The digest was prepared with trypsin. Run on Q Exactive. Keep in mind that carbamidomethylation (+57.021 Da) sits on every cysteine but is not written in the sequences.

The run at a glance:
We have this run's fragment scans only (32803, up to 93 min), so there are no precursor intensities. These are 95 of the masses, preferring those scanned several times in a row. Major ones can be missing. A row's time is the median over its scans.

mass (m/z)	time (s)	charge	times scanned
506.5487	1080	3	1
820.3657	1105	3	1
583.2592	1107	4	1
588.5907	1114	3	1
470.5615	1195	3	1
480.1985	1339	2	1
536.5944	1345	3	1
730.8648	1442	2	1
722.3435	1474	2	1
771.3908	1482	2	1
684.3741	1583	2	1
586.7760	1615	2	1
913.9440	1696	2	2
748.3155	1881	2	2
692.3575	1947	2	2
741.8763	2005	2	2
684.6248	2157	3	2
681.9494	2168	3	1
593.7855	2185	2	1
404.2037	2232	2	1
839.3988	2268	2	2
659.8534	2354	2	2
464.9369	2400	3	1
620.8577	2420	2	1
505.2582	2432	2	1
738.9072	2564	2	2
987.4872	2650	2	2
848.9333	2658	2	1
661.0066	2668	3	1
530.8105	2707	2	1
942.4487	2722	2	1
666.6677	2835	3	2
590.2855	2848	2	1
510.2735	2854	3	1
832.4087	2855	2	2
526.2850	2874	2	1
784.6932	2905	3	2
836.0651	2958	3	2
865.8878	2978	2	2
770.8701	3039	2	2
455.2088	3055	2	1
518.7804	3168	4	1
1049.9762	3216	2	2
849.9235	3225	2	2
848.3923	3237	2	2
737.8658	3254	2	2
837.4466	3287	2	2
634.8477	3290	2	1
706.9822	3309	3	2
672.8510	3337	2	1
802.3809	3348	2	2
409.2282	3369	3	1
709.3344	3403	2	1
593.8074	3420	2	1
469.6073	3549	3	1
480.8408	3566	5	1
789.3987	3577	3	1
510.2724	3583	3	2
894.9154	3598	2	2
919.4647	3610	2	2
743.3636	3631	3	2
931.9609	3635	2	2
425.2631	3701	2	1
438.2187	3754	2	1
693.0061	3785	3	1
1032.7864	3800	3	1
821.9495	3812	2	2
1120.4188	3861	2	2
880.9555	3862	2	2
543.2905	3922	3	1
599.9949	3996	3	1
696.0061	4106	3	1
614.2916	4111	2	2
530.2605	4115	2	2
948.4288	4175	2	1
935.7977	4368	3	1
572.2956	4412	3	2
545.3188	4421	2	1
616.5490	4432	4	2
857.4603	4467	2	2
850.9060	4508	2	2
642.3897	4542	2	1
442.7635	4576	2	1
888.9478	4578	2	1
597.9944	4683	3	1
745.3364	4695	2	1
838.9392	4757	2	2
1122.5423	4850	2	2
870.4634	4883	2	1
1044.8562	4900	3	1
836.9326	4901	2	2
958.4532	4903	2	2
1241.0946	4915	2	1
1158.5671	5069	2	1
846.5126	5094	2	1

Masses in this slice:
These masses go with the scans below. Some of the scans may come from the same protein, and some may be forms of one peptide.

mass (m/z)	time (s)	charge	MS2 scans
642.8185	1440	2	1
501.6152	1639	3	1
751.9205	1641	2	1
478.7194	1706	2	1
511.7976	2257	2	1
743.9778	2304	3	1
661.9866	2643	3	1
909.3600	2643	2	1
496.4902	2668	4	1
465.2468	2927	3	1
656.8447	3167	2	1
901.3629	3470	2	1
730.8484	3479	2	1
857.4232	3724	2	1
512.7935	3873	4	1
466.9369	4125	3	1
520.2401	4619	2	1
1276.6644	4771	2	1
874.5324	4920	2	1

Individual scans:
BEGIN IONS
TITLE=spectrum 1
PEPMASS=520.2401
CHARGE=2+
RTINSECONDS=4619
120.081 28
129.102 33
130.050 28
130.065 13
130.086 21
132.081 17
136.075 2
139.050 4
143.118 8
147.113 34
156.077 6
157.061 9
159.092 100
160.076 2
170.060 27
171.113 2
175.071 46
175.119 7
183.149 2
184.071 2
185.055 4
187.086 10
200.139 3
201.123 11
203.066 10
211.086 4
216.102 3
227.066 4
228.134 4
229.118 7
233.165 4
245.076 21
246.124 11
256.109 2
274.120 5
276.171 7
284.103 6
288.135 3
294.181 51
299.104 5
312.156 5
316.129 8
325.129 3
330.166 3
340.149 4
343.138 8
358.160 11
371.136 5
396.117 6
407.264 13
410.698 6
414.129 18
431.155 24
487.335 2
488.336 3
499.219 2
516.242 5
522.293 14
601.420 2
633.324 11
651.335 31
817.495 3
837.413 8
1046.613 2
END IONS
Identified fragments:
159.09: immonium W
294.18: y2
175.07: a2
147.11: y1
129.10: y1-H2O
651.34: y5
120.08: immonium F
431.16: int(WED)
245.08: int(ED)
130.09: y1-NH3
522.29: y4
407.26: y3
358.16: int(EDI)
201.12: int(DI-CO)
246.12: int(SW-CO)
633.32: y5-H2O
203.07: b2
316.13: int(WE)
837.41: y6
229.12: int(DI)
276.17: y2-H2O
410.70: y6-NH3²⁺
274.12: int(SW)
371.14: b3-H2O
185.06: b2-H2O
227.07: int(ED-H2O)
340.15: int(EDI-H2O)
288.14: int(WE-CO)
256.11: int(SW-H2O)
First choice: DSWEDIFK
Confidence: 0.99

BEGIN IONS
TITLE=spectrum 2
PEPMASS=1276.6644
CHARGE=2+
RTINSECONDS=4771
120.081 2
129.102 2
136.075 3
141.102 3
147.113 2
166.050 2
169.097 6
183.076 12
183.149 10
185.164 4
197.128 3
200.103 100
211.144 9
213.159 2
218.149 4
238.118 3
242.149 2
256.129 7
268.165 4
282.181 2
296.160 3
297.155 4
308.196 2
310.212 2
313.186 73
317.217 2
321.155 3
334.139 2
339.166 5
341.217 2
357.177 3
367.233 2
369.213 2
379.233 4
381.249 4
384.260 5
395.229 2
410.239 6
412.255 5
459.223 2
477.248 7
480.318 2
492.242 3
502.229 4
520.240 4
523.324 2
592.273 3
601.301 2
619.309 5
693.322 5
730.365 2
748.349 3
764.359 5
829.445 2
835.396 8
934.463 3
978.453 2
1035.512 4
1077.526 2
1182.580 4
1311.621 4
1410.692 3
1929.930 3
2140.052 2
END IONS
Identified fragments:
200.10: b2
313.19: b3
183.08: b2-NH3
183.15: int(PL-CO)
211.14: int(PL)
835.40: y8
477.25: y4
256.13: int(PAS)
169.10: int(PA)
412.26: b4
764.36: y7
384.26: a4
619.31: int(PASTYV)
693.32: y6
520.24: int(PASTY)
185.16: int(LV-CO)
379.23: int(PLPA)
1311.62: y12
1035.51: y10
1182.58: y11
218.15: y2
934.46: y9
141.10: int(PA-CO)
1929.93: y18
238.12: int(PAS-H2O)
357.18: int(PAST)
592.27: y5
1410.69: y13
136.08: immonium Y
296.16: b3-NH3
197.13: int(VP)
2140.05: y20
242.15: int(QL)
129.10: y1-H2O
369.21: int(LPAS)
341.22: int(QLV)
213.16: int(LV)
282.18: int(LPA)
120.08: immonium F
308.20: int(PLP)
147.11: y1
395.23: b4-NH3
317.22: y3
310.21: int(LVP)
First choice: AQLVPLPASTYVEFTVAATDCVAK via the M+1 peak
Confidence: 0.99

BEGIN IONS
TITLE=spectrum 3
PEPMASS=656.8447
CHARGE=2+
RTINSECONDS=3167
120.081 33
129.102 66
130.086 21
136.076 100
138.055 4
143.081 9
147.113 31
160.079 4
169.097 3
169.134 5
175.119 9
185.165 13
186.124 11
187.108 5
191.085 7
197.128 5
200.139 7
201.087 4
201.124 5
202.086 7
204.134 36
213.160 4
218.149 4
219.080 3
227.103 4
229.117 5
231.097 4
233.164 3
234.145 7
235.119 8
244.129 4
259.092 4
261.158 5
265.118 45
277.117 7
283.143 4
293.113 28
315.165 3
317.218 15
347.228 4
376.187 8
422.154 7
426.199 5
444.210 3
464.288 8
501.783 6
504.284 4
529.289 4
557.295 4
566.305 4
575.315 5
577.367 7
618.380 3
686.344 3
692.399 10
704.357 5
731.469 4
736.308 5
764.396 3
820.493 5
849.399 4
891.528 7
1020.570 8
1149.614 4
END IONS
Identified fragments:
136.08: immonium Y
129.10: y1-H2O
265.12: a2
204.13: y2
120.08: immonium F
147.11: y1
293.11: b2
130.09: y1-NH3
317.22: y3
186.12: y2-H2O
692.40: y6
464.29: y4
1020.57: y9
376.19: int(DLF)
422.15: b3
577.37: y5
891.53: y8
200.14: int(AK)
501.78: y9-H2O²⁺
229.12: int(DL)
201.12: int(DL-CO)
820.49: y7
261.16: int(LF)
187.11: y2-NH3
736.31: b6
575.32: y10²⁺
201.09: int(EA)
231.10: int(EE-CO)
504.28: int(KDLF)
244.13: int(KD)
849.40: b7
1149.61: y10
566.31: y10-H2O²⁺
259.09: int(EE)
233.16: int(LF-CO)
315.17: int(AKD)
444.21: int(EAKD)
First choice: YEEAKDLFLGK
Confidence: 0.99

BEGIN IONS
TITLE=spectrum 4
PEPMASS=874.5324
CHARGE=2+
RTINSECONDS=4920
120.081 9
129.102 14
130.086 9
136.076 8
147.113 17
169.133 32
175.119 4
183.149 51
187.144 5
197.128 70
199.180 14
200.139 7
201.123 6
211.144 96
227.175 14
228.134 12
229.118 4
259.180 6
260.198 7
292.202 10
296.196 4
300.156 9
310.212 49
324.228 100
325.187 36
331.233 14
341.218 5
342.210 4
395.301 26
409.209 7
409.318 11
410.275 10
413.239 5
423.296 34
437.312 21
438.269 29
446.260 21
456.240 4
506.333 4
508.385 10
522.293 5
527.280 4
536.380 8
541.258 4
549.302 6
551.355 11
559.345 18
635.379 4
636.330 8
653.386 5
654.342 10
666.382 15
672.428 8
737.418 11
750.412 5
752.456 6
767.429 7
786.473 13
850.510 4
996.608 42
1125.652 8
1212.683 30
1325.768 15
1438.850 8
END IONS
Identified fragments:
324.23: int(PLL)
197.13: b2
310.21: b3
996.61: y9
325.19: int(PIN)
423.30: b4
169.13: a2
1212.68: y11
438.27: int(PINI)
395.30: a4
437.31: int(PLLL)
446.26: y4
559.35: y5
147.11: y1
1325.77: y12
666.38: int(PINIID)
129.10: y1-H2O
331.23: y3
786.47: y7
551.36: int(PINII)
508.39: a5
292.20: b3-H2O
300.16: int(IDA)
130.09: y1-NH3
672.43: y6
536.38: b5
1125.65: y10
1438.85: y13
260.20: y2
752.46: b7
653.39: int(PLLLSE)
341.22: int(INI)
413.24: int(IIDA)
First choice: VPLLLSEPINIIDALK
Confidence: 0.99

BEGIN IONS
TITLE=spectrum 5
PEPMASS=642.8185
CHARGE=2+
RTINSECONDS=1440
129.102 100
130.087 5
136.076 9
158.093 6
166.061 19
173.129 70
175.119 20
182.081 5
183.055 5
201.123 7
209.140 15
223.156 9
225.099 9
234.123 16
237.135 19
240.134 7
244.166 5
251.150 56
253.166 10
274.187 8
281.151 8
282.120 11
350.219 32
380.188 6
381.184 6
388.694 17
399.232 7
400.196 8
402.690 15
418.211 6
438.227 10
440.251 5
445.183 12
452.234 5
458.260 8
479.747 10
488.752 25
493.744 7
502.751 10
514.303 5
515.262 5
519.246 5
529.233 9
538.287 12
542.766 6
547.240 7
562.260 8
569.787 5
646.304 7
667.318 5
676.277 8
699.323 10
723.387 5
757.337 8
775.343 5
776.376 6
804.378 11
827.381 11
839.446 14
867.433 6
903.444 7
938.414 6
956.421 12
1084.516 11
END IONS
Identified fragments:
173.13: a2
956.42: y9
1084.52: y10
282.12: int(HGS)
827.38: y8
502.75: b10²⁺
699.32: y6
136.08: immonium Y
400.20: y3-H2O
281.15: y2
562.26: y5
458.26: b4
201.12: b2
493.74: b10-H2O²⁺
542.77: y10²⁺
867.43: b9
938.41: y9-H2O
418.21: y3
723.39: b7
182.08: y1
440.25: b4-H2O
First choice: SIKEGAHGSHVY
Confidence: 0.99

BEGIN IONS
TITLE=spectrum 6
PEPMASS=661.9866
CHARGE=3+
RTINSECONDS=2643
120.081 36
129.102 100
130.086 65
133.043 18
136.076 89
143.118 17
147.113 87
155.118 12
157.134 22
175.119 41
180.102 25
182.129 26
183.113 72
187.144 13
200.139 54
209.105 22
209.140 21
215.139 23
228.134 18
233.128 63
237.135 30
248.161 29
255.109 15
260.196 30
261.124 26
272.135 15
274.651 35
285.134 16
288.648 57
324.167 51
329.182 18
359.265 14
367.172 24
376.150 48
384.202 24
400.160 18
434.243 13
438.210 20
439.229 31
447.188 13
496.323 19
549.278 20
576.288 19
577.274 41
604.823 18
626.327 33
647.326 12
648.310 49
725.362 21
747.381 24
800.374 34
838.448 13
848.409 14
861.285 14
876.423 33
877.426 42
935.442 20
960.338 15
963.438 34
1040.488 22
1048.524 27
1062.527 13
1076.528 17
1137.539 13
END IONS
Identified fragments:
129.10: y1-H2O
147.11: y1
130.09: y1-NH3
288.65: b5-H2O²⁺
200.14: a2
324.17: b6-H2O²⁺
648.31: b6-NH3
877.43: b8-NH3 13C
577.27: b5-NH3
120.08: immonium F
876.42: b8-NH3
439.23: b4-H2O
260.20: y2
384.20: int(FHV)
367.17: int(TQH)
747.38: b7-NH3
438.21: int(TQHA)
576.29: b5-H2O
496.32: y4
400.16: int(DFH)
228.13: b2
133.04: immonium C(cam)
329.18: b3
359.27: y3
647.33: b6-H2O
First choice: QVTQHAVEGDCDFHVLK via the M+1 peak
Confidence: 0.90

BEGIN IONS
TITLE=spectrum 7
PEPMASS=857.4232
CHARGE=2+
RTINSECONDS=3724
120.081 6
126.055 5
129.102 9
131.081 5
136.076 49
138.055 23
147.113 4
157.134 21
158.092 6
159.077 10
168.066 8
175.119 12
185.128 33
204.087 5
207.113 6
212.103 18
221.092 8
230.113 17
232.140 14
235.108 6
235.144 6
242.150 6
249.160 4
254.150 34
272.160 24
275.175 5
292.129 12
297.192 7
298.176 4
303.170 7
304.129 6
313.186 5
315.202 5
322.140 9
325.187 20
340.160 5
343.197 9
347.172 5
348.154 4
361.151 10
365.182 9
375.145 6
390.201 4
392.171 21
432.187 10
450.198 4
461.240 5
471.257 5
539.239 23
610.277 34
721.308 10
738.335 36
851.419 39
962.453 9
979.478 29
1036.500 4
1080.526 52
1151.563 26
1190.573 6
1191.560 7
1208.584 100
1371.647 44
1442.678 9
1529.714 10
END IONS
Identified fragments:
1208.58: y11
1080.53: y9
136.08: immonium Y
1371.65: y12
851.42: y7
738.34: y6
254.15: b3-H2O
610.28: y5
185.13: b2
979.48: y8
1151.56: y10
272.16: b3
539.24: y4
157.13: a2
392.17: y3
325.19: b4-H2O
212.10: int(TQ-H2O)
230.11: int(TQ)
232.14: y2
175.12: y1
292.13: int(AYG)
721.31: y6-NH3
159.08: int(AS)
1529.71: y14
322.14: int(SAY)
962.45: y8-NH3
343.20: b4
1442.68: y13
221.09: int(YG)
1191.56: y11-NH3
242.15: int(QL)
375.15: y3-NH3
235.11: int(AY)
1190.57: y11-H2O
158.09: y1-NH3
304.13: int(SAY-H2O)
120.08: immonium F
207.11: int(AY-CO)
313.19: int(LQA)
131.08: int(AS-CO)
471.26: int(TQLQ)
347.17: int(QAF)
315.20: a4
First choice: LASAYGATQLQAFCGR
Confidence: 0.99

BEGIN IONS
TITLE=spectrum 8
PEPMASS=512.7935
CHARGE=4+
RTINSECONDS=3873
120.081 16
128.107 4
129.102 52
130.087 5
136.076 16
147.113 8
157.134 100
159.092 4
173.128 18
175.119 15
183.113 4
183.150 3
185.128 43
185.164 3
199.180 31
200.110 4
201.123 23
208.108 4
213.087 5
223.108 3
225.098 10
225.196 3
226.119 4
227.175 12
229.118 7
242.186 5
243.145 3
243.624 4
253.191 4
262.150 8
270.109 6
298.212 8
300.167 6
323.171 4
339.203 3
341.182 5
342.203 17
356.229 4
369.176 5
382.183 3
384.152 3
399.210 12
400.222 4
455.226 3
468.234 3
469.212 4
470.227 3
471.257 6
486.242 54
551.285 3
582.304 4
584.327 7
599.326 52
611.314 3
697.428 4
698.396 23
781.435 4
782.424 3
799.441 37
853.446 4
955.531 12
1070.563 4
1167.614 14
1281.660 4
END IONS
Identified fragments:
157.13: a2
486.24: y4
599.33: y5
185.13: b2
799.44: y7
199.18: int(IL-CO)
201.12: int(VT)
698.40: y6
173.13: int(VT-CO)
342.20: int(LLD)
175.12: y1
1167.61: y11
955.53: y9
227.18: int(IL)
399.21: y3
225.10: int(SH)
262.15: y2
298.21: b3
584.33: y16³⁺
229.12: int(LD)
270.11: int(PDG)
471.26: int(DIKN)
300.17: y5²⁺
213.09: int(PD)
369.18: int(PDGV)
242.19: int(IK)
469.21: y4-NH3
243.62: y4²⁺
200.11: y3²⁺
1070.56: y10
582.30: y5-NH3
356.23: int(IKN)
183.11: int(VT-H2O)
400.22: y7²⁺
1281.66: y12
781.44: y7-H2O
243.15: int(KN)
382.18: y3-NH3
782.42: y7-NH3
455.23: int(KNPD)
384.15: int(NPDG)
470.23: int(PDGVT)
468.23: y4-H2O
First choice: AILLDIKNPDGVTVISHSR
Confidence: 0.99

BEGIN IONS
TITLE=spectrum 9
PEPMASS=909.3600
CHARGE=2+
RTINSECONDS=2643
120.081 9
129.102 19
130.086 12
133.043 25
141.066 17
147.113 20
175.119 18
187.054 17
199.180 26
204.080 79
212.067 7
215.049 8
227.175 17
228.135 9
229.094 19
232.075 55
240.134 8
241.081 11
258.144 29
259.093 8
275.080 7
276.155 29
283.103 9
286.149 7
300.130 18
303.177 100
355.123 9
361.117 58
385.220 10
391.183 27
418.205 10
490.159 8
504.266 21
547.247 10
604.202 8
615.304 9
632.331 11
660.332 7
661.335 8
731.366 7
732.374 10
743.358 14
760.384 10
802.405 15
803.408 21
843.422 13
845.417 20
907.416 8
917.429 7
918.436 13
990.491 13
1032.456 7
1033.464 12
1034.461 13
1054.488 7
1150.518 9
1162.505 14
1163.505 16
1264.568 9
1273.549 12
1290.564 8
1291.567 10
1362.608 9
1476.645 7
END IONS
Identified fragments:
204.08: a2
361.12: b3
232.08: b2
258.14: y2-H2O
276.16: y2
391.18: y3
133.04: a1
504.27: y4
147.11: y1
129.10: y1-H2O
743.36: y6-NH3
843.42: y7-CH4SO
990.49: y8-CH4SO
130.09: y1-NH3
241.08: int(EE-H2O)
632.33: y5
760.38: y6
1264.57: y10-CH4SO
1150.52: y9-CH4SO
615.30: y5-NH3
120.08: immonium F
259.09: int(EE)
490.16: b4
604.20: b5
907.42: y7
1054.49: y8
275.08: int(NC)
First choice: CAEENCFM(+15.99)QQLDEK
Confidence: 0.99
Looks chimeric with: ILNNAQEDDAAIEDQR (2+), giving y1 175.12, b2 227.18, y2 303.18, y3 418.21, y4 547.25, y5 660.33, y6 731.37, y7 802.41, y8 917.43, y9 1032.46

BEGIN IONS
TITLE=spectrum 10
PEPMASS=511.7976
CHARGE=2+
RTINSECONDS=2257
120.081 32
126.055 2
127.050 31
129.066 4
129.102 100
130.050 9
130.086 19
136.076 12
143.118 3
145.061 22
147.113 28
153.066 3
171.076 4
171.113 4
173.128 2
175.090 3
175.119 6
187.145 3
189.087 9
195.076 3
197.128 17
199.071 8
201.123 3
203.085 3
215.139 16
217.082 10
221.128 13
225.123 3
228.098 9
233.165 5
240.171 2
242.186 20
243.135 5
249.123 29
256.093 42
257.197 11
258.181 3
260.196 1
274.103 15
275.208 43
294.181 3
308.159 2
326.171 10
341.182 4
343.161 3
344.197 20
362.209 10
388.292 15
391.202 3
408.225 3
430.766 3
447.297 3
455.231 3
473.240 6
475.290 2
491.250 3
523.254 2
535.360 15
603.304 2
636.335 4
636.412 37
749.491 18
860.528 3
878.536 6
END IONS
Identified fragments:
129.10: y1-H2O
275.21: y2
256.09: b3-H2O
636.41: y5
120.08: immonium F
127.05: b2-H2O
249.12: int(TF)
147.11: y1
145.06: b2
242.19: int(IK)
344.20: int(ITF-H2O)
130.09: y1-NH3
749.49: y6
197.13: int(IT-H2O)
215.14: int(IT)
274.10: b3
388.29: y3
535.36: y4
221.13: int(TF-CO)
257.20: y2-H2O
362.21: int(ITF)
217.08: int(SE)
189.09: int(SE-CO)
199.07: int(SE-H2O)
878.54: y7
243.14: int(EI)
430.77: y7-H2O²⁺
491.25: int(EITF)
258.18: y2-NH3
860.53: y7-H2O
187.15: int(IT-CO)
225.12: int(EI-H2O)
475.29: int(ITFI)
First choice: GSEITFIKK
Confidence: 0.99

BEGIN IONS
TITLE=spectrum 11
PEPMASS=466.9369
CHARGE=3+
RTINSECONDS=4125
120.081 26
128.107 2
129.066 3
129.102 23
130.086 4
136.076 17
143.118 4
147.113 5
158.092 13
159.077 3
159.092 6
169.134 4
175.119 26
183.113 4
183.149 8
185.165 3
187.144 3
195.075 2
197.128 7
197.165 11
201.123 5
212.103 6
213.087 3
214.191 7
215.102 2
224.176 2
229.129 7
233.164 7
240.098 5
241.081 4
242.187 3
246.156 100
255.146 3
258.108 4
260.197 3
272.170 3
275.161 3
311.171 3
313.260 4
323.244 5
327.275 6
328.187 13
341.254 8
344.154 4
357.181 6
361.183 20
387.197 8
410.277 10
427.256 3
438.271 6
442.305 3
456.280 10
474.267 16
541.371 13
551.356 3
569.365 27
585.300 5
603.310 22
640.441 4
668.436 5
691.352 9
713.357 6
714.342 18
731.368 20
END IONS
Identified fragments:
246.16: y2
569.37: b5
175.12: y1
603.31: y5
361.18: y3
731.37: y6
714.34: y6-NH3
474.27: y4
541.37: a5
328.19: int(IVD)
158.09: y1-NH3
456.28: b4
341.25: b3
214.19: a2
229.13: y2-NH3
357.18: y6-H2O²⁺
438.27: b4-H2O
713.36: y6-H2O
668.44: b6
585.30: y5-H2O
323.24: b3-H2O
240.10: int(QE-H2O)
258.11: int(QE)
344.15: y3-NH3
313.26: a3
640.44: a6
551.36: b5-H2O
427.26: int(VDLV)
242.19: b2
215.10: int(VD)
224.18: b2-H2O
First choice: KIVDLVQELDAR
Confidence: 0.99

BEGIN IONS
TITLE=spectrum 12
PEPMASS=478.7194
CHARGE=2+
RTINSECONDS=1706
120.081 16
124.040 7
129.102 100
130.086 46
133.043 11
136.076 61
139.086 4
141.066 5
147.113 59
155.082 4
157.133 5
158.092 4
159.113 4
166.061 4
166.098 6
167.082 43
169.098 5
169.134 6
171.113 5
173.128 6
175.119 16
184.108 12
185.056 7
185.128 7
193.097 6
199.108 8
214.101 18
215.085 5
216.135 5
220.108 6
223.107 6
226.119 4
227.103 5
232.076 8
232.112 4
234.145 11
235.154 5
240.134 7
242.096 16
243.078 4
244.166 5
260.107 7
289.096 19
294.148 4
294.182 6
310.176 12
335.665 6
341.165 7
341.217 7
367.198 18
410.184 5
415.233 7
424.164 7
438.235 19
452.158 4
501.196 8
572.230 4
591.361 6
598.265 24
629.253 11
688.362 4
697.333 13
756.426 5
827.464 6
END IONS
Identified fragments:
129.10: y1-H2O
136.08: immonium Y
147.11: y1
130.09: y1-NH3
598.27: y5
438.24: y4
289.10: int(CAG)
367.20: y3
242.10: b2-H2O
697.33: y6
310.18: y2
133.04: immonium C(cam)
629.25: b6-H2O
232.08: int(CA)
501.20: b4-H2O
341.17: b3-H2O
260.11: b2
243.08: b2-NH3
232.11: a2
572.23: b5-H2O
452.16: int(CAGY)
First choice: QMVCAGYK
Confidence: 0.99

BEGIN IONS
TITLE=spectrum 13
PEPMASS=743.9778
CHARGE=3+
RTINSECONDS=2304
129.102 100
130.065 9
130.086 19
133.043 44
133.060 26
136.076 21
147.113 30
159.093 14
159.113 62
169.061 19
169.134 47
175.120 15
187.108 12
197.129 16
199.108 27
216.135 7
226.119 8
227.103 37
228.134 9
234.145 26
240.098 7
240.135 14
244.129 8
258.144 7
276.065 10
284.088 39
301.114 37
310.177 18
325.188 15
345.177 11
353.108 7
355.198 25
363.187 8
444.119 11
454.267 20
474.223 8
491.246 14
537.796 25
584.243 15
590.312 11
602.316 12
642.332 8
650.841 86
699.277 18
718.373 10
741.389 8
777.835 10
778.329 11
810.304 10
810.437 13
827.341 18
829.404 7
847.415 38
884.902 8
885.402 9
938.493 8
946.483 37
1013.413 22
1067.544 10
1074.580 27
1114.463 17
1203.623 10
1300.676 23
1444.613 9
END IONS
Identified fragments:
129.10: y1-H2O
133.04: immonium C(cam)
284.09: b3-H2O
147.11: y1
1013.41: y7
136.08: immonium Y
130.09: y1-NH3
169.06: b2-H2O
699.28: y5
827.34: y6
310.18: y2
1114.46: y8
584.24: y4
325.19: int(PVQ)
159.09: immonium W
444.12: b4-H2O
778.33: y12-NH3²⁺
345.18: int(DKT)
777.84: y12-H2O²⁺
810.30: y6-NH3
885.40: y14²⁺ 13C
1444.61: y11
884.90: y14²⁺
First choice: EGDCPVQSDKTWQDCNYK
Confidence: 0.99

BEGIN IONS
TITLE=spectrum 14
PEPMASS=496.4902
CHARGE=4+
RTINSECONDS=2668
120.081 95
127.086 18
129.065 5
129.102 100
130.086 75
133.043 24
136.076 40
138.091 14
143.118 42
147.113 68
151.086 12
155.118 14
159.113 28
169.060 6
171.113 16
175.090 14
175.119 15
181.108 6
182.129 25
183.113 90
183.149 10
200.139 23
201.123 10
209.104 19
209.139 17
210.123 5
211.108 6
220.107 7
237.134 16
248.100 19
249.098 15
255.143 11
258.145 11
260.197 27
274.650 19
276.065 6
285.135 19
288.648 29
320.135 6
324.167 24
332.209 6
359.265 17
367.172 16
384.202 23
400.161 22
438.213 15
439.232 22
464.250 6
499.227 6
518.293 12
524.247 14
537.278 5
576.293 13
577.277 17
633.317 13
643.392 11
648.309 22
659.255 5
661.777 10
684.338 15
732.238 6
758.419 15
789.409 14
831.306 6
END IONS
Identified fragments:
129.10: y1-H2O
120.08: immonium F
130.09: y1-NH3
147.11: y1
288.65: b5-H2O²⁺
260.20: y2
133.04: immonium C(cam)
324.17: b6-H2O²⁺
200.14: a2
384.20: int(FHV)
439.23: b4-H2O
400.16: int(DFH)
648.31: b6-NH3
577.28: b5-NH3
359.27: y3
367.17: int(TQH)
438.21: int(TQHA)
758.42: y6
524.25: b10-H2O²⁺
576.29: b5-H2O
643.39: y5
661.78: b12-H2O²⁺
211.11: b2-NH3
499.23: int(DFHV)
210.12: b2-H2O
First choice: QVTQHAVEGDCDFHVLK
Confidence: 0.90

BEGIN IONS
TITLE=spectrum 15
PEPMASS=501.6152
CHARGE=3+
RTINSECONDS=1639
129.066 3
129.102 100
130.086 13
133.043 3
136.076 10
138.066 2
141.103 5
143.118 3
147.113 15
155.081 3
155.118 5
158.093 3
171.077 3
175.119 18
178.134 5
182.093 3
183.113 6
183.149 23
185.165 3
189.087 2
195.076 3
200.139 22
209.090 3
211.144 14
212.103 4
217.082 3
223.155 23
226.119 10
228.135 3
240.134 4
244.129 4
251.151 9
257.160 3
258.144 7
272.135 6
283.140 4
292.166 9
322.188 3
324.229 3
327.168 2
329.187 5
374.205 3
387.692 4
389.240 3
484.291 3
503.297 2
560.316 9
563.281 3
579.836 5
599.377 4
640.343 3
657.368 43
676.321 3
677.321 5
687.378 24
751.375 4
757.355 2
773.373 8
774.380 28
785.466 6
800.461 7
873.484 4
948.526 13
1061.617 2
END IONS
Identified fragments:
657.37: y6
175.12: y1
948.53: y8
136.08: immonium Y
560.32: y5
785.47: y7
329.19: y6²⁺
579.84: y10²⁺
283.14: int(PGQ)
158.09: y1-NH3
257.16: y2-NH3
374.21: int(PIY)
640.34: y6-NH3
217.08: b2
189.09: a2
503.30: y4
1061.62: y9
327.17: b3-H2O
First choice: TDKPIYKPGQTVR
Confidence: 0.99

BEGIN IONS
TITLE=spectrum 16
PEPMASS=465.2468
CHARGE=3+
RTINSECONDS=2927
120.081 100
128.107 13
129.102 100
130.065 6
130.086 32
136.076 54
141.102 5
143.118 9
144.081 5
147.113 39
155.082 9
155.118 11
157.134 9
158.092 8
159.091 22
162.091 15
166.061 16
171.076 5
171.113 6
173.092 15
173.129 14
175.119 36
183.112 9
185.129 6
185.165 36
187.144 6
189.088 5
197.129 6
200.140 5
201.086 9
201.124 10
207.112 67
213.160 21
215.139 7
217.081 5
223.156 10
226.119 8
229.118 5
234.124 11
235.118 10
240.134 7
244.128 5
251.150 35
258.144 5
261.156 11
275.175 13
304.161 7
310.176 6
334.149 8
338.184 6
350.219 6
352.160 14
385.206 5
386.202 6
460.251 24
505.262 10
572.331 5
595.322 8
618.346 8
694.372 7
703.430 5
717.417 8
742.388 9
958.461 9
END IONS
Identified fragments:
120.08: immonium F
129.10: b2²⁺
147.11: y1
130.09: y1-NH3
183.11: y3²⁺
240.13: y4²⁺
First choice: KKSLDDEVNAFK
Confidence: 0.35

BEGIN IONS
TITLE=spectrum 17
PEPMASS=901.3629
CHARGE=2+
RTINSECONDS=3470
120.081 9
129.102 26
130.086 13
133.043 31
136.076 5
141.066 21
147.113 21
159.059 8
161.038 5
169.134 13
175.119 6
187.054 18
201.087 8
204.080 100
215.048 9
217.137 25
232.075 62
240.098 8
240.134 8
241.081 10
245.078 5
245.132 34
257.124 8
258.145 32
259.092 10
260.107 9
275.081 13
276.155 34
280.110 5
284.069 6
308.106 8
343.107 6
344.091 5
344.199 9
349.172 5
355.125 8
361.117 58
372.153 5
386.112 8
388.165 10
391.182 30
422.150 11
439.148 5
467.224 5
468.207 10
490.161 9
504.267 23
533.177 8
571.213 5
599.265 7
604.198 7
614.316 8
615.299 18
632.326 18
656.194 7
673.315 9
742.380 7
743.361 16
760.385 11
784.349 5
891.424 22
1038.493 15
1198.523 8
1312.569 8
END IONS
Against scan 9, the neutral mass is about 15.99 Da lighter. Recurring here: scan 9's b4, b5, y1, y2, y3, y4, y5 and y6. Shifted by that mass: scan 9's y7 to 891.42, y8 to 1038.49.
Identified fragments:
204.08: a2
232.08: b2
361.12: b3
276.16: y2
258.15: y2-H2O
133.04: a1
391.18: y3
129.10: y1-H2O
504.27: y4
891.42: y7
147.11: y1
615.30: y5-NH3
632.33: y5
743.36: y6-NH3
1038.49: y8
275.08: int(NC)
130.09: y1-NH3
760.39: y6
422.15: int(NCF)
241.08: int(EE-H2O)
259.09: int(EE)
388.17: int(MQQ)
490.16: b4
120.08: immonium F
260.11: int(MQ)
614.32: y5-H2O
308.11: int(CF)
1198.52: y9
1312.57: y10
257.12: int(QQ)
201.09: int(AE)
742.38: y6-H2O
604.20: b5
343.11: b3-H2O
439.15: int(CFM)
245.08: int(DE)
280.11: int(CF-CO)
First choice: CAEENCFMQQLDEK
Confidence: 0.99

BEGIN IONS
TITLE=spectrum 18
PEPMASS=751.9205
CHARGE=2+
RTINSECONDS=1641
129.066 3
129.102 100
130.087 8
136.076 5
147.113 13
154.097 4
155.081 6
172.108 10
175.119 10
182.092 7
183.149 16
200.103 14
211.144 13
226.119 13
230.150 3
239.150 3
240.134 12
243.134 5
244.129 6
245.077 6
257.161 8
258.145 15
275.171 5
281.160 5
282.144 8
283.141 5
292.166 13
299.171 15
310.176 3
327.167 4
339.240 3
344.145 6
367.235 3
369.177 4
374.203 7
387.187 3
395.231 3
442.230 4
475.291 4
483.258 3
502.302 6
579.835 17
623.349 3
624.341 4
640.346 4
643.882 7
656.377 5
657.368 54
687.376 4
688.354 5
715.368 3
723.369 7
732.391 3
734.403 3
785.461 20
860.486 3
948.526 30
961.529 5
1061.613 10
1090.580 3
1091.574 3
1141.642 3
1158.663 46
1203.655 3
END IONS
The same neutral mass as scan 15, in a different charge state and at about the same time. Shared peaks include scan 15's y1, y6, y7, y8, y9 and y10²⁺.
Identified fragments:
657.37: y6
1158.66: y10
948.53: y8
785.46: y7
579.84: y10²⁺
1061.61: y9
175.12: y1
257.16: y2-NH3
643.88: y11²⁺
502.30: int(KPIY)
136.08: immonium Y
283.14: int(PGQ)
656.38: int(PIYKPG)
442.23: b4
327.17: b3-H2O
640.35: y6-NH3
339.24: int(KPI)
1141.64: y10-NH3
483.26: int(PGQTV)
First choice: TDKPIYKPGQTVR
Confidence: 0.99
Looks chimeric with: QAVLETKQETVQK (2+), giving y1 147.11, b2 200.10, y2 275.17, b3 299.17, y4 475.29, y6 732.39, y7 860.49, y8 961.53, y9 1090.58, y10 1203.66

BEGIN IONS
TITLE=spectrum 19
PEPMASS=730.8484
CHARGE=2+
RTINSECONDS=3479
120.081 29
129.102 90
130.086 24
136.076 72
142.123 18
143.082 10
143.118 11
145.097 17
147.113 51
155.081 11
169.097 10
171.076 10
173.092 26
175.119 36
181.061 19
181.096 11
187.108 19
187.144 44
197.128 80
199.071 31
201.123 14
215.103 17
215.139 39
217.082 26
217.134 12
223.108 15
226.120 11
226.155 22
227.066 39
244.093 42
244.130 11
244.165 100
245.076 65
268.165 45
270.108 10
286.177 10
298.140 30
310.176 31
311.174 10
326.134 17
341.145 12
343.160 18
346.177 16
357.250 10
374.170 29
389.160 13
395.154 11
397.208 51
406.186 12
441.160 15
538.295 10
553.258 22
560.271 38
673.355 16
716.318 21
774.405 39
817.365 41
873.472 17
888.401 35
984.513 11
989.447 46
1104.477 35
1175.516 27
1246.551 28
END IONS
Identified fragments:
197.13: b2-H2O
136.08: immonium Y
989.45: y8
268.17: b3-H2O
187.14: a2
817.37: y6
215.14: b2
175.12: y1
888.40: y7
1104.48: y9
120.08: immonium F
1246.55: y11
1175.52: y10
553.26: y4
716.32: y5
389.16: y3-NH3
406.19: y3
226.12: int(TAA-H2O)
244.13: int(TAA)
286.18: b3
First choice: LTAADTATYFCAR
Confidence: 0.99

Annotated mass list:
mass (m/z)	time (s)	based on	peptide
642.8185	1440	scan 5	SIKEGAHGSHVY
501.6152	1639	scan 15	TDKPIYKPGQTVR
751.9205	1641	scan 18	TDKPIYKPGQTVR
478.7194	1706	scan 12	QMVCAGYK
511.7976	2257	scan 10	GSEITFIKK
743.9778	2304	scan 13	EGDCPVQSDKTWQDCNYK
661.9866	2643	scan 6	QVTQHAVEGDCDFHVLK via the M+1 peak
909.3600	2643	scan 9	CAEENCFM(+15.99)QQLDEK
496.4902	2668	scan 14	QVTQHAVEGDCDFHVLK
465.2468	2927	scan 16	KKSLDDEVNAFK (only a guess)
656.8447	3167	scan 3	YEEAKDLFLGK
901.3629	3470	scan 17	CAEENCFMQQLDEK
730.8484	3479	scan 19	LTAADTATYFCAR
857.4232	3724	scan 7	LASAYGATQLQAFCGR
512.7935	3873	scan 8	AILLDIKNPDGVTVISHSR
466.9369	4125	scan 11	KIVDLVQELDAR
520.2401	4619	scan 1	DSWEDIFK
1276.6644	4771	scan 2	AQLVPLPASTYVEFTVAATDCVAK via the M+1 peak
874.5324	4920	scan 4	VPLLLSEPINIIDALK